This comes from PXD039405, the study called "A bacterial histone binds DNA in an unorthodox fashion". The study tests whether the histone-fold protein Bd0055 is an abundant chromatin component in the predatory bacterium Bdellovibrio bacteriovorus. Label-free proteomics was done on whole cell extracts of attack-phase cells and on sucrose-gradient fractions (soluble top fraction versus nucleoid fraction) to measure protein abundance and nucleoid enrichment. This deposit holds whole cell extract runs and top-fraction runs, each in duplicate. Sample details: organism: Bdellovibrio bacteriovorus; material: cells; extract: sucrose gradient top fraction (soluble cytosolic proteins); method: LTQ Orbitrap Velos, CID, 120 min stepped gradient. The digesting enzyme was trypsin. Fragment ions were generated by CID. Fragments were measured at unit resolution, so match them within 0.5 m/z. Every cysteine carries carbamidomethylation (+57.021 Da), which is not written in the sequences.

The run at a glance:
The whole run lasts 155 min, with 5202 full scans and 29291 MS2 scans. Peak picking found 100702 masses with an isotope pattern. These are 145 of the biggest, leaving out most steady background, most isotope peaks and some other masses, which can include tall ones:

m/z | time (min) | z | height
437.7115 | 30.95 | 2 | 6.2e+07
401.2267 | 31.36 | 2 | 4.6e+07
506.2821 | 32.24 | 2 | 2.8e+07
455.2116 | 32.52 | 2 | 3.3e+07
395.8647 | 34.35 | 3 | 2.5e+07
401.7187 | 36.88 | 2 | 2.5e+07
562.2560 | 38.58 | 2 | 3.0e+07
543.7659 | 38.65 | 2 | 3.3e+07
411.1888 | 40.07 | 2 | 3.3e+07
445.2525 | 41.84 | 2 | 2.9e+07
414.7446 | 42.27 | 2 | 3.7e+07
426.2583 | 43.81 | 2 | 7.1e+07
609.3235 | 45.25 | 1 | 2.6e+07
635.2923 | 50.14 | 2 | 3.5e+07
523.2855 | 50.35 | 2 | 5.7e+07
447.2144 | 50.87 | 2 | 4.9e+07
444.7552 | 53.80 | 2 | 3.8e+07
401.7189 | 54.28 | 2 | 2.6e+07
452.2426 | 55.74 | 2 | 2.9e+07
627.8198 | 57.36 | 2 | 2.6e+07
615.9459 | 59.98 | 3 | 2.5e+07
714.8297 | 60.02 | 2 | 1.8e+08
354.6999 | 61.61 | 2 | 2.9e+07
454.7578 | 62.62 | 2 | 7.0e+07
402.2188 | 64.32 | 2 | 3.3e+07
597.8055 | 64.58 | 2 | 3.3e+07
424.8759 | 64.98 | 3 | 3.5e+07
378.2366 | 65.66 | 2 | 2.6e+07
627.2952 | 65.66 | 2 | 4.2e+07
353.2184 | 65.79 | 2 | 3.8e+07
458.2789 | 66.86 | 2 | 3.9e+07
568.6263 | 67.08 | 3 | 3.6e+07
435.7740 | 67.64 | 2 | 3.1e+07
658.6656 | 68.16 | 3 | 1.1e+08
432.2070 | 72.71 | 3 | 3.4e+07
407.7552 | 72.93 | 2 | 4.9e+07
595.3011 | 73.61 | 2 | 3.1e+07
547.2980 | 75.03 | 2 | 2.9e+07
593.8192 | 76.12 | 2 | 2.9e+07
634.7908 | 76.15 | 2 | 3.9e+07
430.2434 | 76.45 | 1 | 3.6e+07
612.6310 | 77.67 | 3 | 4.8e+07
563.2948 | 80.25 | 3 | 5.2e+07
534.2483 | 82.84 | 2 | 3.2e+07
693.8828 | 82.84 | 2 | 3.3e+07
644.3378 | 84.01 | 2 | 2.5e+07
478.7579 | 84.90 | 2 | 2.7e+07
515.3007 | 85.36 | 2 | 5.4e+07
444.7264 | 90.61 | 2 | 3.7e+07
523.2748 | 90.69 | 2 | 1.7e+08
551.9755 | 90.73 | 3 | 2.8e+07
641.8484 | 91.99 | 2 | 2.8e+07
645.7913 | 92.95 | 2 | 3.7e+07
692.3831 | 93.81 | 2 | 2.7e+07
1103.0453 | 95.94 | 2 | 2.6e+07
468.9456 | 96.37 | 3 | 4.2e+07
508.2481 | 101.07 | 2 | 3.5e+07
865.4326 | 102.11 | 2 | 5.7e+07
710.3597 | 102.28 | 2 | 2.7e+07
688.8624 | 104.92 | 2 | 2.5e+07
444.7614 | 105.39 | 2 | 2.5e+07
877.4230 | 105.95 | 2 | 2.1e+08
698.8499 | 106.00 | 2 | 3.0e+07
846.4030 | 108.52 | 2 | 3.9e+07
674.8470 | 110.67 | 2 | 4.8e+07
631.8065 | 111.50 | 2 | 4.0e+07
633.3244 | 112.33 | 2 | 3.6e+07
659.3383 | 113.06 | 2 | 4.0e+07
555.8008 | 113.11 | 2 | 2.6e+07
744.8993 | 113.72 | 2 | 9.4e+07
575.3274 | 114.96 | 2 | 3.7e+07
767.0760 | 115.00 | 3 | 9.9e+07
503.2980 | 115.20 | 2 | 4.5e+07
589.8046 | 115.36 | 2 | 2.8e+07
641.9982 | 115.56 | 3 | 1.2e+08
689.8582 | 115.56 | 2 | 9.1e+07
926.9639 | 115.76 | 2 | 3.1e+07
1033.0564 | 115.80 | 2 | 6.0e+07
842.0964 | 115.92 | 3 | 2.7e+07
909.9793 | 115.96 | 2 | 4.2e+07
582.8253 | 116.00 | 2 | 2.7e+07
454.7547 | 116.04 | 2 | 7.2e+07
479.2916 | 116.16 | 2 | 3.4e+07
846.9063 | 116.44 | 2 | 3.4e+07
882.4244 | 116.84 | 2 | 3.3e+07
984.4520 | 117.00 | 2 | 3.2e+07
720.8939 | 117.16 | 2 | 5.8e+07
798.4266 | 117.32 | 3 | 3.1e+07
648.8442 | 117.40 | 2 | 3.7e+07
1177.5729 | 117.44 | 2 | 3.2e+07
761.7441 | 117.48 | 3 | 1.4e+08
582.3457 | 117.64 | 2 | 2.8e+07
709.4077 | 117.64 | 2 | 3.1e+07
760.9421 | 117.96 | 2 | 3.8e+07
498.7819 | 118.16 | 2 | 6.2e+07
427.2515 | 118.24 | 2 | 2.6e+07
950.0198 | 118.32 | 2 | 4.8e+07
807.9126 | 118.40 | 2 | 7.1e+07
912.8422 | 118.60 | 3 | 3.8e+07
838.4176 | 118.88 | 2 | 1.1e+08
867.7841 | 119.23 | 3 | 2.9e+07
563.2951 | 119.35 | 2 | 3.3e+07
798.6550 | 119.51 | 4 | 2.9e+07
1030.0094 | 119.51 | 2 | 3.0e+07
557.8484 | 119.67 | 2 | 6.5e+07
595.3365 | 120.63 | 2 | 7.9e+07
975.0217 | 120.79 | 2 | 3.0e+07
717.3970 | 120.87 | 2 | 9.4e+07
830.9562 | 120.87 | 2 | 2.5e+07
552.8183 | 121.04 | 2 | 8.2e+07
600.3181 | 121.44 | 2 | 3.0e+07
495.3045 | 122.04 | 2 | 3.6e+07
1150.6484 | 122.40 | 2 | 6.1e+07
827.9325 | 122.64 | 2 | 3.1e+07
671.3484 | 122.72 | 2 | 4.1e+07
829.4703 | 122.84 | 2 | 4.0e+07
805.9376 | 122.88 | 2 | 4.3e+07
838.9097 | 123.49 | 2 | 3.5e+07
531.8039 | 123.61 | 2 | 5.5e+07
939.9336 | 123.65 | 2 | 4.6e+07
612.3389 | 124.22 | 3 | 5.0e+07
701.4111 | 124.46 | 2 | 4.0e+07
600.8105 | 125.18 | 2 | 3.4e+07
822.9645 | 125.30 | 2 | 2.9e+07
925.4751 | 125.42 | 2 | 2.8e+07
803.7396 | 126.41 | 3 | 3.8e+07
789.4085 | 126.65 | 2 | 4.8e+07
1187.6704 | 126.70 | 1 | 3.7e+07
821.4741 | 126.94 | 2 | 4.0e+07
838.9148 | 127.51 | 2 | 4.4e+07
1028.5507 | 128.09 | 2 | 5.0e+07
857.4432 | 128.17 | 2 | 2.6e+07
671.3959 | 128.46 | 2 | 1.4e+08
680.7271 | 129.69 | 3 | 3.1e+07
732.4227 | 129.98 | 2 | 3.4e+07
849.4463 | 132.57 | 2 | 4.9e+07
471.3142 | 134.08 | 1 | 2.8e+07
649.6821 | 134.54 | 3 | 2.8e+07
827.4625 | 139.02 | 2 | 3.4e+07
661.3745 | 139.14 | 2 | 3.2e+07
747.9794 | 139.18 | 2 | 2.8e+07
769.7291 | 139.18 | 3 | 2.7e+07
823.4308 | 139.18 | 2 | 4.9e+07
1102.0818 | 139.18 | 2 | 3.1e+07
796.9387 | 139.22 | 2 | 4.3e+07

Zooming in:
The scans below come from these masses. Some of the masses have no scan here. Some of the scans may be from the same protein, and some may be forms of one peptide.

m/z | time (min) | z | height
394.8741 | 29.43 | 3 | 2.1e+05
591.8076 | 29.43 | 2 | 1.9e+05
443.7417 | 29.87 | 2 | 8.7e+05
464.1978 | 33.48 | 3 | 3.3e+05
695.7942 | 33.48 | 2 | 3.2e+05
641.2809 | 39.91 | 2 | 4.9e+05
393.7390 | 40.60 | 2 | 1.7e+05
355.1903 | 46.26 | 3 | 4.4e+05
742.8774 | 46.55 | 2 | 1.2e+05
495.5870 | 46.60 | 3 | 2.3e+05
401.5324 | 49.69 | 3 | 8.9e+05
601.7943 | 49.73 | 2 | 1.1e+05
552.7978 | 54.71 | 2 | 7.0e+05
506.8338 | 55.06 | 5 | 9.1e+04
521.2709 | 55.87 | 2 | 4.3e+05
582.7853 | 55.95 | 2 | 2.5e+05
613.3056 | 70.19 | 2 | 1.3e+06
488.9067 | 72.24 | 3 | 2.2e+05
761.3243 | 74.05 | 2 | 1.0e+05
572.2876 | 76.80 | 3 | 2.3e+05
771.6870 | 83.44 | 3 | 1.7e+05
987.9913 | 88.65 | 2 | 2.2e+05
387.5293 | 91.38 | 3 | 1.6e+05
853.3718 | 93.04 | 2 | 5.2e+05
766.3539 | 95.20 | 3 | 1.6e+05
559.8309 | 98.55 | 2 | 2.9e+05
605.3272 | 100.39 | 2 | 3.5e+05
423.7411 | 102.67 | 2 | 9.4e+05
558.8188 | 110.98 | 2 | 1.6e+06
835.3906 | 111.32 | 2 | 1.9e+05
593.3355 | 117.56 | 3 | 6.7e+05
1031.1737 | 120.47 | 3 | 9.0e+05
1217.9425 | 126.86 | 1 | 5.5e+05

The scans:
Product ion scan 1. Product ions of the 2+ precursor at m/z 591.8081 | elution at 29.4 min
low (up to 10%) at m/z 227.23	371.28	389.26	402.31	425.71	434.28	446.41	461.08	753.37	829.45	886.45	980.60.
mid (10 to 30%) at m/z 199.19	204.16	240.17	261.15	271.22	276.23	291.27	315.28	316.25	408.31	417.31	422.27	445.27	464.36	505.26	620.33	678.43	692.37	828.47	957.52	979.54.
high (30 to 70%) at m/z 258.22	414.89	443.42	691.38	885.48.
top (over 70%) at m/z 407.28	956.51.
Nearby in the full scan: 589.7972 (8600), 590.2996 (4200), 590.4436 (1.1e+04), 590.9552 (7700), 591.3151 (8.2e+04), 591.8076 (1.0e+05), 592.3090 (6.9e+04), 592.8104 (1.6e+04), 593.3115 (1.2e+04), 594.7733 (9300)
Assignment: IIAGHADATEGK
Confidence: 0.99
Interpreted peaks: a2 at 199.19; y2 at 204.16; b2 at 227.23; y3-18 at 315.28; y3-17 at 316.25; y8^2 at 414.89; b9^2 at 425.71; y4 at 434.28; y9^2 at 443.42; a5 at 464.36; y5 at 505.26; y6 at 620.33; b7 at 678.43; y7 at 691.38; y7+i at 692.37; y8 at 828.47; y8+i at 829.45; y9 at 885.48; y9+i at 886.45; y10 at 956.51; y10+i at 957.52; b10 at 979.54; b10+i at 980.60

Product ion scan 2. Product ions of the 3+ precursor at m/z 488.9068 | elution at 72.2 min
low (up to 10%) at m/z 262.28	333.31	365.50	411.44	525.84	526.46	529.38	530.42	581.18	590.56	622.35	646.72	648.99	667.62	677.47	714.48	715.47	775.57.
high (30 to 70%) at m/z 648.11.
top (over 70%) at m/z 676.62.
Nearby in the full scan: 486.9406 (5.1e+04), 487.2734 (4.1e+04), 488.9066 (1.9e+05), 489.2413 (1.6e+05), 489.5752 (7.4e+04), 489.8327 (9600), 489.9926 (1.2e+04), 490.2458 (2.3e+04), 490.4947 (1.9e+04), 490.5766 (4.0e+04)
Assignment: IGDEDNLRDVYR
Confidence: 0.99
Interpreted peaks: y8^2 at 525.84; y9^2 at 590.56; y10^2 at 648.11; y11^2 at 676.62

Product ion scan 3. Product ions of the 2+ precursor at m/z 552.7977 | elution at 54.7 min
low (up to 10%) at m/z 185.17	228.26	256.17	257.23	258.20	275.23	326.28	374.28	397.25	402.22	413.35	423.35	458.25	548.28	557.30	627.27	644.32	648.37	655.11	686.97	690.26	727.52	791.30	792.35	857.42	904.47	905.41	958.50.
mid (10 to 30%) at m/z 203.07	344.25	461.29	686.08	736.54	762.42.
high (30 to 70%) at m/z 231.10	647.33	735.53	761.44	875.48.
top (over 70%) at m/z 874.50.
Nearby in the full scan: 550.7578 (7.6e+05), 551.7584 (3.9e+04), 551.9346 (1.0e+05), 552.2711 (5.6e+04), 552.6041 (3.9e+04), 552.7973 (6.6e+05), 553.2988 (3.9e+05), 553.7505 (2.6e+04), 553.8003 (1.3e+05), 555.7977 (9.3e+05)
Assignment: TELNVSSVQK
Confidence: 0.99
Interpreted peaks: a2 at 203.07; b2 at 231.10; y2-18 at 257.23; y2-17 at 258.20; y2 at 275.23; b3-18 at 326.28; b3 at 344.25; y3 at 374.28; b4 at 458.25; y4 at 461.29; y5 at 548.28; b5 at 557.30; b6-17 at 627.27; b6 at 644.32; y6 at 647.33; y6+i at 648.37; y7 at 761.44; y7+i at 762.42; y8-17 at 857.42; y8 at 874.50; y8+i at 875.48; b9 at 958.50

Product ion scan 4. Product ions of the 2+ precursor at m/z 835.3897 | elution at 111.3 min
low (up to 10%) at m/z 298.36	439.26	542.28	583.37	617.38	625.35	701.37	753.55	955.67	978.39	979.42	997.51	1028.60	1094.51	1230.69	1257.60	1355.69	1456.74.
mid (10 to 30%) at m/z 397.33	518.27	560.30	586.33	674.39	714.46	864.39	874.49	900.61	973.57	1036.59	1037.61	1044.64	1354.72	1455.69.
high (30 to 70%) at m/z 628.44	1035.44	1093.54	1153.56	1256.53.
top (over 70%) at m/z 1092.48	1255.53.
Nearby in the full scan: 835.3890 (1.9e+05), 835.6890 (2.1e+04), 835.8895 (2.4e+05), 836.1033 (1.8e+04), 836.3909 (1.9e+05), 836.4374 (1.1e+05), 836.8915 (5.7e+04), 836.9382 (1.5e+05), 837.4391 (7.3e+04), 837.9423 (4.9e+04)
Assignment: TITVYGGNYDFYEK
Confidence: 0.99
Interpreted peaks: b3-18 at 298.36; b4-18 at 397.33; y3 at 439.26; y8^2 at 518.27; b5-18 at 560.30; y4 at 586.33; b6-18 at 617.38; y10^2 at 628.44; b7-18 at 674.39; y5 at 701.37; y6 at 864.39; y7 at 978.39; y8 at 1035.44; y8+i at 1036.59; y9 at 1092.48; y9+i at 1093.54; y10 at 1255.53; y10+i at 1256.53; y11 at 1354.72; y11+i at 1355.69; y12 at 1455.69; y12+i at 1456.74

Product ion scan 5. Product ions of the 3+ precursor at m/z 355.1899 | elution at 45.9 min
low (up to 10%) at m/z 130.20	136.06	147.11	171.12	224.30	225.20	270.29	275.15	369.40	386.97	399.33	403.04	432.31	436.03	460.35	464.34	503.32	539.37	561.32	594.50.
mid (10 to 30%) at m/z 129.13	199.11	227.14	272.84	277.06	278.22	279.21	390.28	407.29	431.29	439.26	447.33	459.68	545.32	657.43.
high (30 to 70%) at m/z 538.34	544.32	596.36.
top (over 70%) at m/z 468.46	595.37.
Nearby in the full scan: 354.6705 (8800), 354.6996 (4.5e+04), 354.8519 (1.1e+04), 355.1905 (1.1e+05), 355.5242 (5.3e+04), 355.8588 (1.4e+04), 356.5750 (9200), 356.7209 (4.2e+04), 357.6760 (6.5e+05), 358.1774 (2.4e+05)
Assignment: KYDLPHYK
Confidence: 0.99
Interpreted peaks: y1-18 at 129.13; imm. Y at 136.06; y1 at 147.11; y3^2 at 224.30; y4^2 at 272.84; b2-17 at 275.15; y6^2 at 386.97; b3-17 at 390.28; b3 at 407.29; y3 at 447.33; y7^2 at 468.46; b4-17 at 503.32; y4 at 544.32; y4+i at 545.32; y5 at 657.43

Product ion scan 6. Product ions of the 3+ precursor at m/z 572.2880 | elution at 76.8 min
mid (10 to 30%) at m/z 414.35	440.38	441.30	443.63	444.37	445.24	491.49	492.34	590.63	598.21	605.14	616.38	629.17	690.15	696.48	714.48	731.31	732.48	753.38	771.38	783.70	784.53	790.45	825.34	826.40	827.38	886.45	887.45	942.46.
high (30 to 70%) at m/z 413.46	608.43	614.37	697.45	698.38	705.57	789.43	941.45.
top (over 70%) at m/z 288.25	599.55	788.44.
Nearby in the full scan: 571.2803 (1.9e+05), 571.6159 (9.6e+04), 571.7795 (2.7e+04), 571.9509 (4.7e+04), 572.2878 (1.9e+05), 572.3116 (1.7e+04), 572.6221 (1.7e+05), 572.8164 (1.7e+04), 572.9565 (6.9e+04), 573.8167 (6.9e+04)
Assignment: FGVRPDVDNTNPDLR
Confidence: 0.90
Interpreted peaks: y2 at 288.25; b8^2 at 443.63; b11-18^2 at 599.55; b11^2 at 608.43; y5 at 614.37; b13-18^2 at 705.57; b13^2 at 714.48; b7 at 771.38; y14^2 at 784.53; b8 at 886.45

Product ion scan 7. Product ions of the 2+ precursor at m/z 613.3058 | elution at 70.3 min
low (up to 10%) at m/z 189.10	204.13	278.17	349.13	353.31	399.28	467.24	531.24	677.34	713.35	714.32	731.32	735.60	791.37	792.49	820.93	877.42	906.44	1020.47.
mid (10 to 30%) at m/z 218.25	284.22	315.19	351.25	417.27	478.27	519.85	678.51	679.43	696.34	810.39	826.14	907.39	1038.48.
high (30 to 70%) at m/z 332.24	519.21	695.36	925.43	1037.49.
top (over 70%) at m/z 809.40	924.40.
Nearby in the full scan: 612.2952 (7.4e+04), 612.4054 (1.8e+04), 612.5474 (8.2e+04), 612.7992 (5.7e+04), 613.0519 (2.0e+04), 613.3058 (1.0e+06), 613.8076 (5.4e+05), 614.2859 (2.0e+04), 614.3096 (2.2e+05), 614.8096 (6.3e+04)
Assignment: TSLDNSLYNAK
Confidence: 0.99
Interpreted peaks: b2 at 189.10; y2 at 218.25; b3-18 at 284.22; y3-17 at 315.19; y3 at 332.24; b4-18 at 399.28; b4 at 417.27; y4-17 at 478.27; y9^2 at 519.21; b5 at 531.24; y6-18 at 677.34; y6 at 695.36; y6+i at 696.34; b7-18 at 713.35; b7 at 731.32; y7-18 at 791.37; y7 at 809.40; y7+i at 810.39; b8-17 at 877.42; y8-18 at 906.44; y8-17 at 907.39; y8 at 924.40; y8+i at 925.43; y9-17 at 1020.47; y9 at 1037.49; y9+i at 1038.48

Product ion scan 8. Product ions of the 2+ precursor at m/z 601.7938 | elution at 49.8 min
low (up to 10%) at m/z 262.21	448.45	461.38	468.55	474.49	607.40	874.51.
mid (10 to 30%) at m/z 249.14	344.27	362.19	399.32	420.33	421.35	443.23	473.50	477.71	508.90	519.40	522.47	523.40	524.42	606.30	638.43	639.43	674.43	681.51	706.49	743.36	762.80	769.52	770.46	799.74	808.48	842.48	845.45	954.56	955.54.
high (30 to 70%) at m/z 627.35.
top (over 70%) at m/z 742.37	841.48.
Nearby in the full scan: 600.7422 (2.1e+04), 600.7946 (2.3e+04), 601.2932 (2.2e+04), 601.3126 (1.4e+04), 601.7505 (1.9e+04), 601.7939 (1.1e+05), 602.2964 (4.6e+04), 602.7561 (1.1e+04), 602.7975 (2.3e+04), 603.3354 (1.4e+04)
Assignment: M[Oxidation]TIVDEVHSR
Confidence: 0.99
Interpreted peaks: b2 at 249.14; y2 at 262.21; b3-18 at 344.27; b3 at 362.19; y3 at 399.32; b4-18 at 443.23; b4 at 461.38; y5 at 627.35; y6 at 742.37; y6+i at 743.36; y7 at 841.48; y7+i at 842.48; y8 at 954.56; y8+i at 955.54

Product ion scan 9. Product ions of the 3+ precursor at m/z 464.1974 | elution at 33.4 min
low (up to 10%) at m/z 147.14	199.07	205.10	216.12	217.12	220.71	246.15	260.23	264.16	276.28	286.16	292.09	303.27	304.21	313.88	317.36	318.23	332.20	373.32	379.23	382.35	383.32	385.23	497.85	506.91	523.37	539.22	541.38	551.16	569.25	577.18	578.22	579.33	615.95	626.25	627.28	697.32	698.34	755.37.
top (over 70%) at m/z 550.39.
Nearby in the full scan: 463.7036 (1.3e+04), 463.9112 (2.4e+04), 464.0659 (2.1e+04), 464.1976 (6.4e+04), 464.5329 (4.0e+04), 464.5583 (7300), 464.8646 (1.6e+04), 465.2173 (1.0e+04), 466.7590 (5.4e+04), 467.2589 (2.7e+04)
Assignment: CMSESVAGEHGAR
Confidence: 0.99
Interpreted peaks: y4^2 at 220.71; a2 at 264.16; b2 at 292.09; y3 at 303.27; y6^2 at 313.88; b3 at 379.23; y10^2 at 506.91; y11^2 at 550.39; y12^2 at 615.95; y6 at 626.25; y6+i at 627.28; y7 at 697.32; y7+i at 698.34

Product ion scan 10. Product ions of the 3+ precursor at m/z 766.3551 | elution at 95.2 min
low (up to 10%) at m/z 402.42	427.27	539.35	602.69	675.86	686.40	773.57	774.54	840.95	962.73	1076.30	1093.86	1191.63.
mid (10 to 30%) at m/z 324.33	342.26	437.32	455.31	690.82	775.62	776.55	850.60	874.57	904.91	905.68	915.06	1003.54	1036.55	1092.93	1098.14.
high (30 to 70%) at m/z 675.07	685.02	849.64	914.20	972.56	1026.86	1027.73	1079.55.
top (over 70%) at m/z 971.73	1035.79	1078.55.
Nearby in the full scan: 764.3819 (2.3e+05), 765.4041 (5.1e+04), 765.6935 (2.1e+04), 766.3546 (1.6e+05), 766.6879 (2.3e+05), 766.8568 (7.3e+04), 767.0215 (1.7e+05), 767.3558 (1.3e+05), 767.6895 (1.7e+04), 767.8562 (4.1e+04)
Assignment: LNQDEFAMGSSNETSFHGVVK
Confidence: 0.99
Interpreted peaks: y5 at 539.35; y11^2 at 602.69; y13^2 at 675.07; y6 at 686.40; y19^3 at 690.82; y7 at 773.57; y15^2 at 775.62; y16^2 at 849.64; y8 at 874.57; y17-18^2 at 904.91; y17^2 at 914.20; y18^2 at 971.73; y9 at 1003.54; b19^2 at 1026.86; y19^2 at 1035.79; y20^2 at 1092.93

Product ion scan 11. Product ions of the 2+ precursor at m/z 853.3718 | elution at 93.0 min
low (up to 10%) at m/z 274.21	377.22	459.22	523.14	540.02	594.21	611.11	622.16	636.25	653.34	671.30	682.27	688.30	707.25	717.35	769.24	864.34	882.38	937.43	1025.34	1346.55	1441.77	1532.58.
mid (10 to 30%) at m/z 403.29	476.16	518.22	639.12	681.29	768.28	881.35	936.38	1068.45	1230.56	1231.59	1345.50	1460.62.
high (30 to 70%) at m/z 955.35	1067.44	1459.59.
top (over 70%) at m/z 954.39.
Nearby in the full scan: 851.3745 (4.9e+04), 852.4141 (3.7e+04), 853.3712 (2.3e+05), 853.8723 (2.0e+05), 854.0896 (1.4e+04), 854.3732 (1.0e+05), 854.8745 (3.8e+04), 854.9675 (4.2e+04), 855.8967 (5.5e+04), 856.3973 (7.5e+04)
Assignment: VM[Oxidation]NDYLEGSYDEVR
Confidence: 0.99
Interpreted peaks: y2 at 274.21; y3 at 403.29; b4-17 at 459.22; b4 at 476.16; y4 at 518.22; a5 at 611.11; b5-17 at 622.16; b5 at 639.12; y5 at 681.29; y5+i at 682.27; y6 at 768.28; y6+i at 769.24; b7-17 at 864.34; b7 at 881.35; b7+i at 882.38; y8-18 at 936.38; y8 at 954.39; y8+i at 955.35; b9 at 1025.34; y9 at 1067.44; y9+i at 1068.45; y10 at 1230.56; y10+i at 1231.59; y11 at 1345.50; y11+i at 1346.55; y12 at 1459.59; y12+i at 1460.62

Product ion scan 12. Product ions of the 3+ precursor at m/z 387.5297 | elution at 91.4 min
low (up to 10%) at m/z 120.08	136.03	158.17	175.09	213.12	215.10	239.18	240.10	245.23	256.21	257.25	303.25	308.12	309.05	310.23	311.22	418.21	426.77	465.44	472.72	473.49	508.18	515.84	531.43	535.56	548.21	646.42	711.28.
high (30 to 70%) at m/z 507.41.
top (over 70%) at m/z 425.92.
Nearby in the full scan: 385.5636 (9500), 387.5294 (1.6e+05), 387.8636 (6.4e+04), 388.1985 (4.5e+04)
Assignment: FYGFDIDKR
Confidence: 0.99
Interpreted peaks: imm. Y at 136.03; y1 at 175.09; y4-18^2 at 257.25; y2 at 303.25; b2 at 311.22; y7^2 at 425.92; y8^2 at 507.41; y5 at 646.42

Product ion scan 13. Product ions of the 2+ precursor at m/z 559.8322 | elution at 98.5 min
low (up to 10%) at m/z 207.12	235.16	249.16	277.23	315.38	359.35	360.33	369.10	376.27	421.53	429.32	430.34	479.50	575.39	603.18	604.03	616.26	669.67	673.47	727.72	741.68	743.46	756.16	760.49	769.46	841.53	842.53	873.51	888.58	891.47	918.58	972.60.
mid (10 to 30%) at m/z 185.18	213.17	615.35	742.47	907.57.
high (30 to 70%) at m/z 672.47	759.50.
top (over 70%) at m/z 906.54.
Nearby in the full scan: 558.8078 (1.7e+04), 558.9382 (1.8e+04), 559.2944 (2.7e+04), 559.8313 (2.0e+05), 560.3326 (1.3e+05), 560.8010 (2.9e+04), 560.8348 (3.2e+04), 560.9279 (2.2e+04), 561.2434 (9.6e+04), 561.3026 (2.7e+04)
Assignment: LVFSGANALVK
Confidence: 0.99
Interpreted peaks: a2 at 185.18; b2 at 213.17; y3 at 359.35; b3 at 360.33; b4-18 at 429.32; b6 at 575.39; y6 at 615.35; y6+i at 616.26; y7 at 672.47; y7+i at 673.47; b8-18 or y8-17 at 742.47; y8 at 759.50; b8 at 760.49; b9 at 873.51; y9-18 at 888.58; y9 at 906.54; y9+i at 907.57; b10 at 972.60

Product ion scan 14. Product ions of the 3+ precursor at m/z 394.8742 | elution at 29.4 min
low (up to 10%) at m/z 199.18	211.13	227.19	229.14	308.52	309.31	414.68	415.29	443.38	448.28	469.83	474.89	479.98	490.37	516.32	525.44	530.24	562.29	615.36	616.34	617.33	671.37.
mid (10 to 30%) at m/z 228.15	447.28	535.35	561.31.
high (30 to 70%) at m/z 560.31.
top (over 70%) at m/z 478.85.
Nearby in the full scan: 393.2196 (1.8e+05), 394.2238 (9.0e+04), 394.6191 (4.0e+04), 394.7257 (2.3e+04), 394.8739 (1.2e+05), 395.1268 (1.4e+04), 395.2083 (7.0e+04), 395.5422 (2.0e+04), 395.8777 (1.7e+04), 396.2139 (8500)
Assignment: IIAGHADATEGK
Confidence: 0.90
Interpreted peaks: a2 at 199.18; b2 at 227.19; y8^2 at 414.68; y10^2 at 478.85; y11^2 at 535.35

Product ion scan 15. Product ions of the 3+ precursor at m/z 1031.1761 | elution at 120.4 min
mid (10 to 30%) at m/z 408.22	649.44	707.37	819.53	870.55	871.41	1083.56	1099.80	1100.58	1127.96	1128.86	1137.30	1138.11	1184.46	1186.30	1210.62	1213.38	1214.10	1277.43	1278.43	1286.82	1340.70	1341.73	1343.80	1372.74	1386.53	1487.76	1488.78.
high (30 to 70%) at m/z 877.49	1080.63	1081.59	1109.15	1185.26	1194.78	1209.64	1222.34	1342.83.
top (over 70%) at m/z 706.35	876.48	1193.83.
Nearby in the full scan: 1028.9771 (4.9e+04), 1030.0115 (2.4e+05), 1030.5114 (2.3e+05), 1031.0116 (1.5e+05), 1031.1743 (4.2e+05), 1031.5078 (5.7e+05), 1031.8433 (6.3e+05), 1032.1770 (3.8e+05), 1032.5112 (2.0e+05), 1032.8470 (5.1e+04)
Assignment: unidentified

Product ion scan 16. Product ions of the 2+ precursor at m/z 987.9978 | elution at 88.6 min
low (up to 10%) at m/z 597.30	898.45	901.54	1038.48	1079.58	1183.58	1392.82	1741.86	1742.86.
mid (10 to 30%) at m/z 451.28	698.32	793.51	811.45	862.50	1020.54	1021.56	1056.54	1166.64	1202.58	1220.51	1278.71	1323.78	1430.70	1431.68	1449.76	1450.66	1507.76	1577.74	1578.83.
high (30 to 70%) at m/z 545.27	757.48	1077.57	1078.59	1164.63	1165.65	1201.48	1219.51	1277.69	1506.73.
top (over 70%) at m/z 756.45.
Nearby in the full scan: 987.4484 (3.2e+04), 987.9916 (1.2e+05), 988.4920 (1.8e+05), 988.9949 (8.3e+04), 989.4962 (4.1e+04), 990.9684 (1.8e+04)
Assignment: TPAGAAGGDLSGTYPNPTISK
Confidence: 0.90
Interpreted peaks: b6-18 at 451.28; y5 at 545.27; b9 at 698.32; y7 at 756.45; y7+i at 757.48; b10-18 at 793.51; b10 at 811.45; b11 at 898.45; y8-18 at 901.54; y9 at 1020.54; y9+i at 1021.56; b13-18 at 1038.48; b13 at 1056.54; y10 at 1077.57; y10+i at 1078.59; y11 at 1164.63; y11+i at 1165.65; b14-18 at 1201.48; b14-18+i at 1202.58; b14 at 1219.51; b14+i at 1220.51; y12 at 1277.69; y12+i at 1278.71; y13 at 1392.82; b16 at 1430.70; y14 at 1449.76; y14+i at 1450.66; y15 at 1506.73; y15+i at 1507.76; y16 at 1577.74; y16+i at 1578.83; b19 at 1741.86; b19+i at 1742.86

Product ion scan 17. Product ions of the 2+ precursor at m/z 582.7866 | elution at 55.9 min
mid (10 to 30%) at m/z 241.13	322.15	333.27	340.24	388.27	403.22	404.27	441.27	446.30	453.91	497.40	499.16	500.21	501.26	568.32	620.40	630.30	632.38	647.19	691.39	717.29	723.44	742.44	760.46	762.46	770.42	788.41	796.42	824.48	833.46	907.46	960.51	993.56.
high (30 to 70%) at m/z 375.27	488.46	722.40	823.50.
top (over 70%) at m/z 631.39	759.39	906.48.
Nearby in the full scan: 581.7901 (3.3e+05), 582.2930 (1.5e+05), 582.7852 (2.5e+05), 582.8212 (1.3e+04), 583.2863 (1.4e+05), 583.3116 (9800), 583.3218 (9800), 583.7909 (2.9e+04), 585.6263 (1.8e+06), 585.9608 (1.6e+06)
Assignment: NGSFQINAGEK
Confidence: 0.99
Interpreted peaks: b3-18 at 241.13; y3 at 333.27; b4-18 at 388.27; y4 at 404.27; y8^2 at 453.91; y9-18^2 at 488.46; y9^2 at 497.40; y5-17 at 501.26; b6-17 at 630.30; y6 at 631.39; y6+i at 632.38; b6 at 647.19; y7-17 at 742.44; y7 at 759.39; y7+i at 760.46; y8 at 906.48; y8+i at 907.46; y9 at 993.56

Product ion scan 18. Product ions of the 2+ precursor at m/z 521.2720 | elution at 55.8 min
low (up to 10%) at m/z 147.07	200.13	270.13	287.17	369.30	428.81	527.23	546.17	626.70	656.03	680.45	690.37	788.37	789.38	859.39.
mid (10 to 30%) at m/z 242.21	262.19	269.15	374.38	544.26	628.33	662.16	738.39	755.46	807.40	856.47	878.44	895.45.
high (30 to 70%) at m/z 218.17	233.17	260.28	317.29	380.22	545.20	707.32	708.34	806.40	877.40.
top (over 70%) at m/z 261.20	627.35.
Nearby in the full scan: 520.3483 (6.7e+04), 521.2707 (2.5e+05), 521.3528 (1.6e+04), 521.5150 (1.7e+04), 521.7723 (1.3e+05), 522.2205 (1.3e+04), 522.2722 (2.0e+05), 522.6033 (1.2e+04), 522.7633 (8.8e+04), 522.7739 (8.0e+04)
Assignment: QGTQFYVAK
Confidence: 0.99
Interpreted peaks: y1 at 147.07; y2-18 at 200.13; y2 at 218.17; b3-18 at 269.15; b3 at 287.17; y3 at 317.29; y7^2 at 428.81; b5-18 at 544.26; y5 at 627.35; y5+i at 628.33; b6-18 at 707.32; b6-17 at 708.34; y6-17 at 738.39; y6 at 755.46; b7-18 at 806.40; y7 at 856.47; b8-18 at 877.40; b8 at 895.45

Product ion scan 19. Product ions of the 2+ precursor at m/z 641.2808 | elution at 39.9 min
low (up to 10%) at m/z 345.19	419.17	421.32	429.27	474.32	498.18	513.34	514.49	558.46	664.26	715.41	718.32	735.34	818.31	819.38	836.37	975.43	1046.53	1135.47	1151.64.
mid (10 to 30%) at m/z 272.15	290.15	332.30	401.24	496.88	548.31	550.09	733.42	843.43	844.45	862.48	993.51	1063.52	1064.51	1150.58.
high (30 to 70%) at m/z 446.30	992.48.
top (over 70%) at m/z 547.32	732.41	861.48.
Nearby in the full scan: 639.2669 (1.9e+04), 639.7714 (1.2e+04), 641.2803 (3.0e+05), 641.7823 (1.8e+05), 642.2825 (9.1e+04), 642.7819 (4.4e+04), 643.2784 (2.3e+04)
Assignment: MSAMENATNNAK
Confidence: 0.99
Interpreted peaks: b3-18 at 272.15; b3 at 290.15; y3 at 332.30; b4 at 421.32; y4-17 at 429.27; y4 at 446.30; y9^2 at 496.88; y5 at 547.32; y5+i at 548.31; b6 at 664.26; y7-17 at 715.41; b7-17 at 718.32; y7 at 732.41; y7+i at 733.42; b7 at 735.34; b8-18 at 818.31; b8 at 836.37; y8-18 at 843.43; y8-17 at 844.45; y8 at 861.48; y8+i at 862.48; y9-17 at 975.43; y9 at 992.48; y9+i at 993.51; y10 at 1063.52; b10 at 1064.51; b11 at 1135.47; y11 at 1150.58; y11+i at 1151.64

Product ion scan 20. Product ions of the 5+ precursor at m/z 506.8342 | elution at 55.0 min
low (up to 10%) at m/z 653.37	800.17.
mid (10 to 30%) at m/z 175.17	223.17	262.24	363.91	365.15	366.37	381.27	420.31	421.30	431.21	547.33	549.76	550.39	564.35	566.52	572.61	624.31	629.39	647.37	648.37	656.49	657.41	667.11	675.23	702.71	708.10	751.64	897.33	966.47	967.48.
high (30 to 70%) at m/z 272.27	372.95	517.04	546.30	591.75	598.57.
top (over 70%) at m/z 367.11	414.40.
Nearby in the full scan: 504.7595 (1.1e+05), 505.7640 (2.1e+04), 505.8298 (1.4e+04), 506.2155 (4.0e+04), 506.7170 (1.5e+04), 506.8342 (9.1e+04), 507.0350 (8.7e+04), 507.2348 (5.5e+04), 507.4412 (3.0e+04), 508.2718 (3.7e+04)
Assignment: none found

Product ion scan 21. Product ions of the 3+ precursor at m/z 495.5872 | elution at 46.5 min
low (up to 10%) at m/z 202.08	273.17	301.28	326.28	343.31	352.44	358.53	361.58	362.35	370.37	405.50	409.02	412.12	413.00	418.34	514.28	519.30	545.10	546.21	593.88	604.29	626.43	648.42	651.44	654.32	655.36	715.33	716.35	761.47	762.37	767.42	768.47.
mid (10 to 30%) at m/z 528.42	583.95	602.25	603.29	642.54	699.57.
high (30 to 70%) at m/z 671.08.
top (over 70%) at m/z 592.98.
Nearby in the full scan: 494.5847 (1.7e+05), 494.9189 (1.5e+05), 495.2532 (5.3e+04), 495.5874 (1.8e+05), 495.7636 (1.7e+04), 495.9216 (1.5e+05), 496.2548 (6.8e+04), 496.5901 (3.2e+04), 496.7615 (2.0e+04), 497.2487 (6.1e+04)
Assignment: SGGVEYIQHPQAAK
Confidence: 0.99
Interpreted peaks: b3 at 202.08; a4 at 273.17; b4 at 301.28; y5 at 514.28; y9^2 at 528.42; y10-18^2 at 583.95; y10^2 at 592.98; y11^2 at 642.54; y6 at 651.44; y12^2 at 671.08; y13^2 at 699.57

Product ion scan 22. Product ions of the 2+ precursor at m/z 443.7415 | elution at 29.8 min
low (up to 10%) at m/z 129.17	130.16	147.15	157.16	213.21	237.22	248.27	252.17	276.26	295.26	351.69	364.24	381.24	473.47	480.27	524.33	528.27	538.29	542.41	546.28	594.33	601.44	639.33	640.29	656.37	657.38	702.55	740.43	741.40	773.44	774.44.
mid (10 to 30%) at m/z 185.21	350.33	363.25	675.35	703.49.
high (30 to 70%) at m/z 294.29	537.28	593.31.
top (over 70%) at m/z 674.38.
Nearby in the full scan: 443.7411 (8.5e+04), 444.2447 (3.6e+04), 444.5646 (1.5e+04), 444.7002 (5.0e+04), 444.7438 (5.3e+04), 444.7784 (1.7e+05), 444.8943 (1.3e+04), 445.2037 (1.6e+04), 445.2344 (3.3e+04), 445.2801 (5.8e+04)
Assignment: IVHNEFK
Confidence: 0.95
Could also be: VIHNEFK 0.05
The evidence is split between these peptides.
Interpreted peaks (first sequence): y1-18 at 129.17; y1 at 147.15; a2 at 185.21; b2 at 213.21; y2-18 at 276.26; y2 at 294.29; b3 at 350.33; y4 at 537.28; y4+i at 538.29; b5 at 593.31; b5+i at 594.33; y5-18 at 656.37; y5 at 674.38; y5+i at 675.35; b6 at 740.43; b6+i at 741.40; y6 at 773.44; y6+i at 774.44

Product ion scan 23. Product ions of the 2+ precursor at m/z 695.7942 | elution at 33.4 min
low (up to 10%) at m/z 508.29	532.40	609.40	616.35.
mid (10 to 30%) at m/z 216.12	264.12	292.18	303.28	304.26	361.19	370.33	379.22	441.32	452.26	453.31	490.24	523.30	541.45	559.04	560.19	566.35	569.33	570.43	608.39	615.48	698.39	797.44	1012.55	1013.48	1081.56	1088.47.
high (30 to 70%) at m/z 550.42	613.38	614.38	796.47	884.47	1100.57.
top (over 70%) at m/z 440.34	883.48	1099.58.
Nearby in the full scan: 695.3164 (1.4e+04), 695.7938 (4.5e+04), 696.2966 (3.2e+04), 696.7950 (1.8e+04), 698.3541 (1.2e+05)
The same neutral mass as scan 9, at another charge and at about the same time. Shared peaks include that scan's b2, b3, y3 and y11^2.
Assignment: CMSESVAGEHGAR
Confidence: 0.99
Interpreted peaks: a2 at 264.12; b2 at 292.18; y3 at 303.28; b3-18 at 361.19; b3 at 379.22; y4 at 440.34; y4+i at 441.32; b4-18 at 490.24; b4 at 508.29; y11-18^2 at 541.45; y11^2 at 550.42; y5 at 569.33; y5+i at 570.43; y6-18 at 608.39; y8 at 796.47; y8+i at 797.44; y9 at 883.48; y9+i at 884.47; y10 at 1012.55; y10+i at 1013.48; y11-18 at 1081.56; b10 at 1088.47; y11 at 1099.58; y11+i at 1100.57

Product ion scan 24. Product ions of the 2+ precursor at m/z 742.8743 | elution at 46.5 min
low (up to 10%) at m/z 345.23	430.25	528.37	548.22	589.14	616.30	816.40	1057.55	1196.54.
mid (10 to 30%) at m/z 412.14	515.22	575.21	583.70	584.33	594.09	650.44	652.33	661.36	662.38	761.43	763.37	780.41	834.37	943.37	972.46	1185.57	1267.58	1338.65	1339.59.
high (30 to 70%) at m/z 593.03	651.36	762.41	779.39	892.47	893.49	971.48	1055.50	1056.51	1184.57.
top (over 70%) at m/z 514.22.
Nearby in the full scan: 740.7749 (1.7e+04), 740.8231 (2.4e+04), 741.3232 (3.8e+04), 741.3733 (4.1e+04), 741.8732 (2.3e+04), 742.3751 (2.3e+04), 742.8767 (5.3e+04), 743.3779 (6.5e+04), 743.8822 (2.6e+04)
Same neutral mass as scan 21, at another charge and at about the same time. Recurring here: scan 21's y5, y6, y9^2 and y10^2.
Assignment: SGGVEYIQHPQAAK
Confidence: 0.99
Interpreted peaks: b5-18 at 412.14; b5 at 430.25; y5 at 514.22; y5+i at 515.22; y9^2 at 528.37; b6-18 at 575.21; y10^2 at 593.03; y6 at 651.36; y6+i at 652.33; y7-18 at 761.43; y7-17 at 762.41; y7-17+i at 763.37; y7 at 779.39; y7+i at 780.41; b8-18 at 816.40; b8 at 834.37; y8 at 892.47; y8+i at 893.49; b9 at 971.48; b9+i at 972.46; y9 at 1055.50; y9+i at 1056.51; y10 at 1184.57; y10+i at 1185.57; b11 at 1196.54; b12 at 1267.58; b13 at 1338.65; b13+i at 1339.59

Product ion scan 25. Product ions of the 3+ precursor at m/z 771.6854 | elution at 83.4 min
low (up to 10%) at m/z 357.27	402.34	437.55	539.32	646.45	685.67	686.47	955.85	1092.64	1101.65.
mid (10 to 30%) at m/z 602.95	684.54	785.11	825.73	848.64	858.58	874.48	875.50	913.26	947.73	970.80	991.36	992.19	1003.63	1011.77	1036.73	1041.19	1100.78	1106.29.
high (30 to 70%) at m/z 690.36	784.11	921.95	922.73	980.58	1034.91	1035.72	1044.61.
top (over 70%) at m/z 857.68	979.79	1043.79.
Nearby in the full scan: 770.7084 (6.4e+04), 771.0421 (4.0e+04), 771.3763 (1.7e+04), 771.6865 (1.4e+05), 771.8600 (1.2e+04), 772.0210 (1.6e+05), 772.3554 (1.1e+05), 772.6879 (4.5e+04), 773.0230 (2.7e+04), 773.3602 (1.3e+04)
Against scan 10, this peptide measures about 15.99 Da heavier. Shared peaks include scan 10's y5, y6, y8, y9 and y11^2. Moved by the same mass, divided by the ion's charge: that scan's b19^2 to 1034.91, y15^2 to 784.11, y16^2 to 857.68, y17^2 to 921.95, y18^2 to 979.79.
Assignment: LNQDEFAM[Oxidation]GSSNETSFHGVVK
Confidence: 0.99
Interpreted peaks: y4 at 402.34; y5 at 539.32; y11^2 at 602.95; y12^2 at 646.45; y6 at 686.47; y15^2 at 784.11; y16-18^2 at 848.64; y16^2 at 857.68; y8 at 874.48; y8+i at 875.50; y17^2 at 921.95; y18^2 at 979.79; y9 at 1003.63; b19^2 at 1034.91; y19^2 at 1043.79; y20^2 at 1100.78

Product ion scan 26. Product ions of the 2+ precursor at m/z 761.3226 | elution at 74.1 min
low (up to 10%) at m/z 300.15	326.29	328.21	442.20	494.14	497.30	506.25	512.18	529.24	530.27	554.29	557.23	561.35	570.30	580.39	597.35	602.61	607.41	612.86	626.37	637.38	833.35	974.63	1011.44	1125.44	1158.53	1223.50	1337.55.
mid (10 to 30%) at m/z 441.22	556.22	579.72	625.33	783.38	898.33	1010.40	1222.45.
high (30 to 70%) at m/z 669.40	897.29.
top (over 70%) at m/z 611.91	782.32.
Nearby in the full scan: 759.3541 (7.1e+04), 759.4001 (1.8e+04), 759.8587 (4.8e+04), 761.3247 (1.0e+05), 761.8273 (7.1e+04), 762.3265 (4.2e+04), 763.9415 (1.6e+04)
Assignment: LADPDLDPDEM[Oxidation]M[Oxidation]K
Confidence: 0.99
Interpreted peaks: b3 at 300.15; y3 at 441.22; y3+i at 442.20; b5-18 at 494.14; b5 at 512.18; y9-18^2 at 554.29; y4 at 570.30; a6 at 597.35; b6-18 at 607.41; y10^2 at 611.91; b6 at 625.33; b6+i at 626.37; y11^2 at 669.40; y6 at 782.32; y6+i at 783.38; y7 at 897.29; y7+i at 898.33; y8 at 1010.40; y8+i at 1011.44; y9 at 1125.44; y10 at 1222.45; y10+i at 1223.50; y11 at 1337.55

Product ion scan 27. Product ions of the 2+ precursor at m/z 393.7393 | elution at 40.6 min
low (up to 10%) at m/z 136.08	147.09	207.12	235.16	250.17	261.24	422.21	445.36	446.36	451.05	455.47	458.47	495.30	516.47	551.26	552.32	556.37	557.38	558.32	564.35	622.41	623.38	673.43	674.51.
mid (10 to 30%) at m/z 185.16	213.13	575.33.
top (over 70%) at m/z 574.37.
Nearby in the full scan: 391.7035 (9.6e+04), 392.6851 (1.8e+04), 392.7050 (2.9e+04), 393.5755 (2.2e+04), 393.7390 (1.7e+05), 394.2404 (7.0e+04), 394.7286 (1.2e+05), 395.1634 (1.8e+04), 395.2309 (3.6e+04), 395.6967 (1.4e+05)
Assignment: IVEIANK
Confidence: 0.99
Interpreted peaks: a2 at 185.16; b2 at 213.13; y2 at 261.24; y4 at 445.36; y4+i at 446.36; y5-17 at 557.38; y5-17+i at 558.32; y5 at 574.37; y5+i at 575.33; b6-18 at 622.41; y6 at 673.43; y6+i at 674.51

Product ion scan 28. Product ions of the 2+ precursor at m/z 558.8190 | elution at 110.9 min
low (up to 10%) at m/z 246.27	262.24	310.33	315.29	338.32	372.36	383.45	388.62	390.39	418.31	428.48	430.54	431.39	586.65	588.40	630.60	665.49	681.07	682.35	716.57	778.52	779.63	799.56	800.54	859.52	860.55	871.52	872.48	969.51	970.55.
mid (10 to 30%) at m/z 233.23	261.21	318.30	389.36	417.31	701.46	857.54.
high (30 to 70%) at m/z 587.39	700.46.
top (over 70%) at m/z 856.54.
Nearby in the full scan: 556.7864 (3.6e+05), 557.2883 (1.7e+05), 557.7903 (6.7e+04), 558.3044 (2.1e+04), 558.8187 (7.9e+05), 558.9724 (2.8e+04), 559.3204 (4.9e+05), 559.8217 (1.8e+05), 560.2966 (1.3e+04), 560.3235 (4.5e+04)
Assignment: FLGVLPEDVK
Confidence: 0.99
Interpreted peaks: a2 at 233.23; y2 at 246.27; b2 at 261.21; b3 at 318.30; a4 at 389.36; b4 at 417.31; b4+i at 418.31; y5 at 587.39; y5+i at 588.40; y6 at 700.46; y6+i at 701.46; y7 at 799.56; y7+i at 800.54; y8 at 856.54; y8+i at 857.54; b8 at 871.52; b8+i at 872.48; y9 at 969.51

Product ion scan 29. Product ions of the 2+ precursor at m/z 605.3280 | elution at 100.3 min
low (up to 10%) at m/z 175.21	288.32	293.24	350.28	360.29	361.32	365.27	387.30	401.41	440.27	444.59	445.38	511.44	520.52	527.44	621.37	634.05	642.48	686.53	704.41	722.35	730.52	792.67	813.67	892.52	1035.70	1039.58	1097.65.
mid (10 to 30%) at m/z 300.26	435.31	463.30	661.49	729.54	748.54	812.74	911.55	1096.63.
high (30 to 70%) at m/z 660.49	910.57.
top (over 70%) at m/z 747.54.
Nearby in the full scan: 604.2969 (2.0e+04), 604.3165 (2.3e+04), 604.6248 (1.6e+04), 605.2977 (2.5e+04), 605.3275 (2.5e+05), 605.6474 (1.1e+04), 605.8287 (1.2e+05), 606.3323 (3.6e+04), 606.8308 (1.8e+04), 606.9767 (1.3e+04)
Assignment: LGEYSATSLLR
Confidence: 0.99
Interpreted peaks: y1 at 175.21; y2 at 288.32; b3 at 300.26; y7-18^2 at 365.27; y3 at 401.41; a4 at 435.31; b4-18 at 445.38; b4 at 463.30; y9-18^2 at 511.44; y9^2 at 520.52; b6 at 621.37; y6-18 at 642.48; y6 at 660.49; y6+i at 661.49; b7-18 at 704.41; b7 at 722.35; y7-18 at 729.54; y7 at 747.54; y7+i at 748.54; y8-18 at 892.52; y8 at 910.57; y8+i at 911.55; b10 at 1035.70; y9 at 1039.58; y10 at 1096.63; y10+i at 1097.65

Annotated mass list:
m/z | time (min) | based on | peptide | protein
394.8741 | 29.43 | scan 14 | IIAGHADATEGK | ABC transporter, ATP-binding protein (Q6MN48)
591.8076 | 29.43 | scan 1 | IIAGHADATEGK | ABC transporter, ATP-binding protein (Q6MN48)
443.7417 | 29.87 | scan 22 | IVHNEFK | atpG
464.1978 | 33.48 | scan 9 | CMSESVAGEHGAR | atpG
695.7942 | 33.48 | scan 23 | CMSESVAGEHGAR | atpG
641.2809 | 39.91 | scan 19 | MSAMENATNNAK | atpG
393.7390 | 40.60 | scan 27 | IVEIANK | ABC transporter, ATP-binding protein (Q6MN48)
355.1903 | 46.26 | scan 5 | KYDLPHYK | top6A
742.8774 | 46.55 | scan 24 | SGGVEYIQHPQAAK | Outer membrane protein beta-barrel domain-containing protein (Q6MQI0)
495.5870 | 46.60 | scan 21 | SGGVEYIQHPQAAK | Outer membrane protein beta-barrel domain-containing protein (Q6MQI0)
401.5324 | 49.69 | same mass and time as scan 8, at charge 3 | M[Oxidation]TIVDEVHSR | ABC transporter, ATP-binding protein (Q6MN48)
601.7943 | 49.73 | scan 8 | M[Oxidation]TIVDEVHSR | ABC transporter, ATP-binding protein (Q6MN48)
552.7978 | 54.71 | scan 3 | TELNVSSVQK | top6A
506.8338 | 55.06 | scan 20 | unassigned | -
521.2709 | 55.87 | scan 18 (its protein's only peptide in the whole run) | QGTQFYVAK | TPR-domain containing protein (Q6MRG0) (rests on one peptide)
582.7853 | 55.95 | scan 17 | NGSFQINAGEK | ABC transporter, ATP-binding protein (Q6MN48)
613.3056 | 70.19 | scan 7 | TSLDNSLYNAK | top6A
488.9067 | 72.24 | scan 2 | IGDEDNLRDVYR | Putative N6-adenine-specific DNA methylase (Q6MPB2)
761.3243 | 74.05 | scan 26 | LADPDLDPDEM[Oxidation]M[Oxidation]K | ABC transporter, ATP-binding protein (Q6MN48)
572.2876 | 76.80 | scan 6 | FGVRPDVDNTNPDLR | Putative N6-adenine-specific DNA methylase (Q6MPB2)
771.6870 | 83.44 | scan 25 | LNQDEFAM[Oxidation]GSSNETSFHGVVK | gatA
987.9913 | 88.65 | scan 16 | TPAGAAGGDLSGTYPNPTISK | Cell wall surface anchor family protein (Q6MJN2)
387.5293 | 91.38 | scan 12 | FYGFDIDKR | Putative N6-adenine-specific DNA methylase (Q6MPB2)
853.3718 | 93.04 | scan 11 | VM[Oxidation]NDYLEGSYDEVR | atpG
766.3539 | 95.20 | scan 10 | LNQDEFAMGSSNETSFHGVVK | gatA
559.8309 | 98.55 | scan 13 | LVFSGANALVK | ABC transporter, ATP-binding protein (Q6MN48)
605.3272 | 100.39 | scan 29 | LGEYSATSLLR | Cell wall surface anchor family protein (Q6MJN2)
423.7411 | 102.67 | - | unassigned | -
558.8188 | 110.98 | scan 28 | FLGVLPEDVK | top6A
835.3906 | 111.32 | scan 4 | TITVYGGNYDFYEK | ABC transporter, ATP-binding protein (Q6MN48)
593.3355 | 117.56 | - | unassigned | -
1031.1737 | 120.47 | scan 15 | unassigned | -
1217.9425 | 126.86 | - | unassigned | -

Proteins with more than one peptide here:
- Scans 1, 4, 8, 13, 14, 17, 26 and 27: 7 peptides of ABC transporter, ATP-binding protein (Bd1414, Q6MN48). These scans cover residues 19-29, 106-118, 229-249, 344-354, 375-386 and 410-419 of its 543 residues.
- Scans 2, 6 and 12: 3 peptides of Putative N6-adenine-specific DNA methylase (Bd0946, Q6MPB2). These scans cover residues 124-138, 255-263 and 310-321 of its 374 residues.
- Scans 3, 5, 7 and 28: 4 peptides of DNA topoisomerase (ATP-hydrolyzing) (top6A, Q6MJB7). These scans cover residues 42-52, 65-74 and 293-310 of its 387 residues.
- Scans 9, 11, 19, 22 and 23: 4 peptides of ATP synthase gamma chain (atpG, Q6MGM6). These scans cover residues 156-176 and 237-261 of its 295 residues.
- Scans 16 and 29: 2 peptides of Cell wall surface anchor family protein (Bd2740, Q6MJN2). These scans cover residues 159-169 and 467-487 of its 627 residues.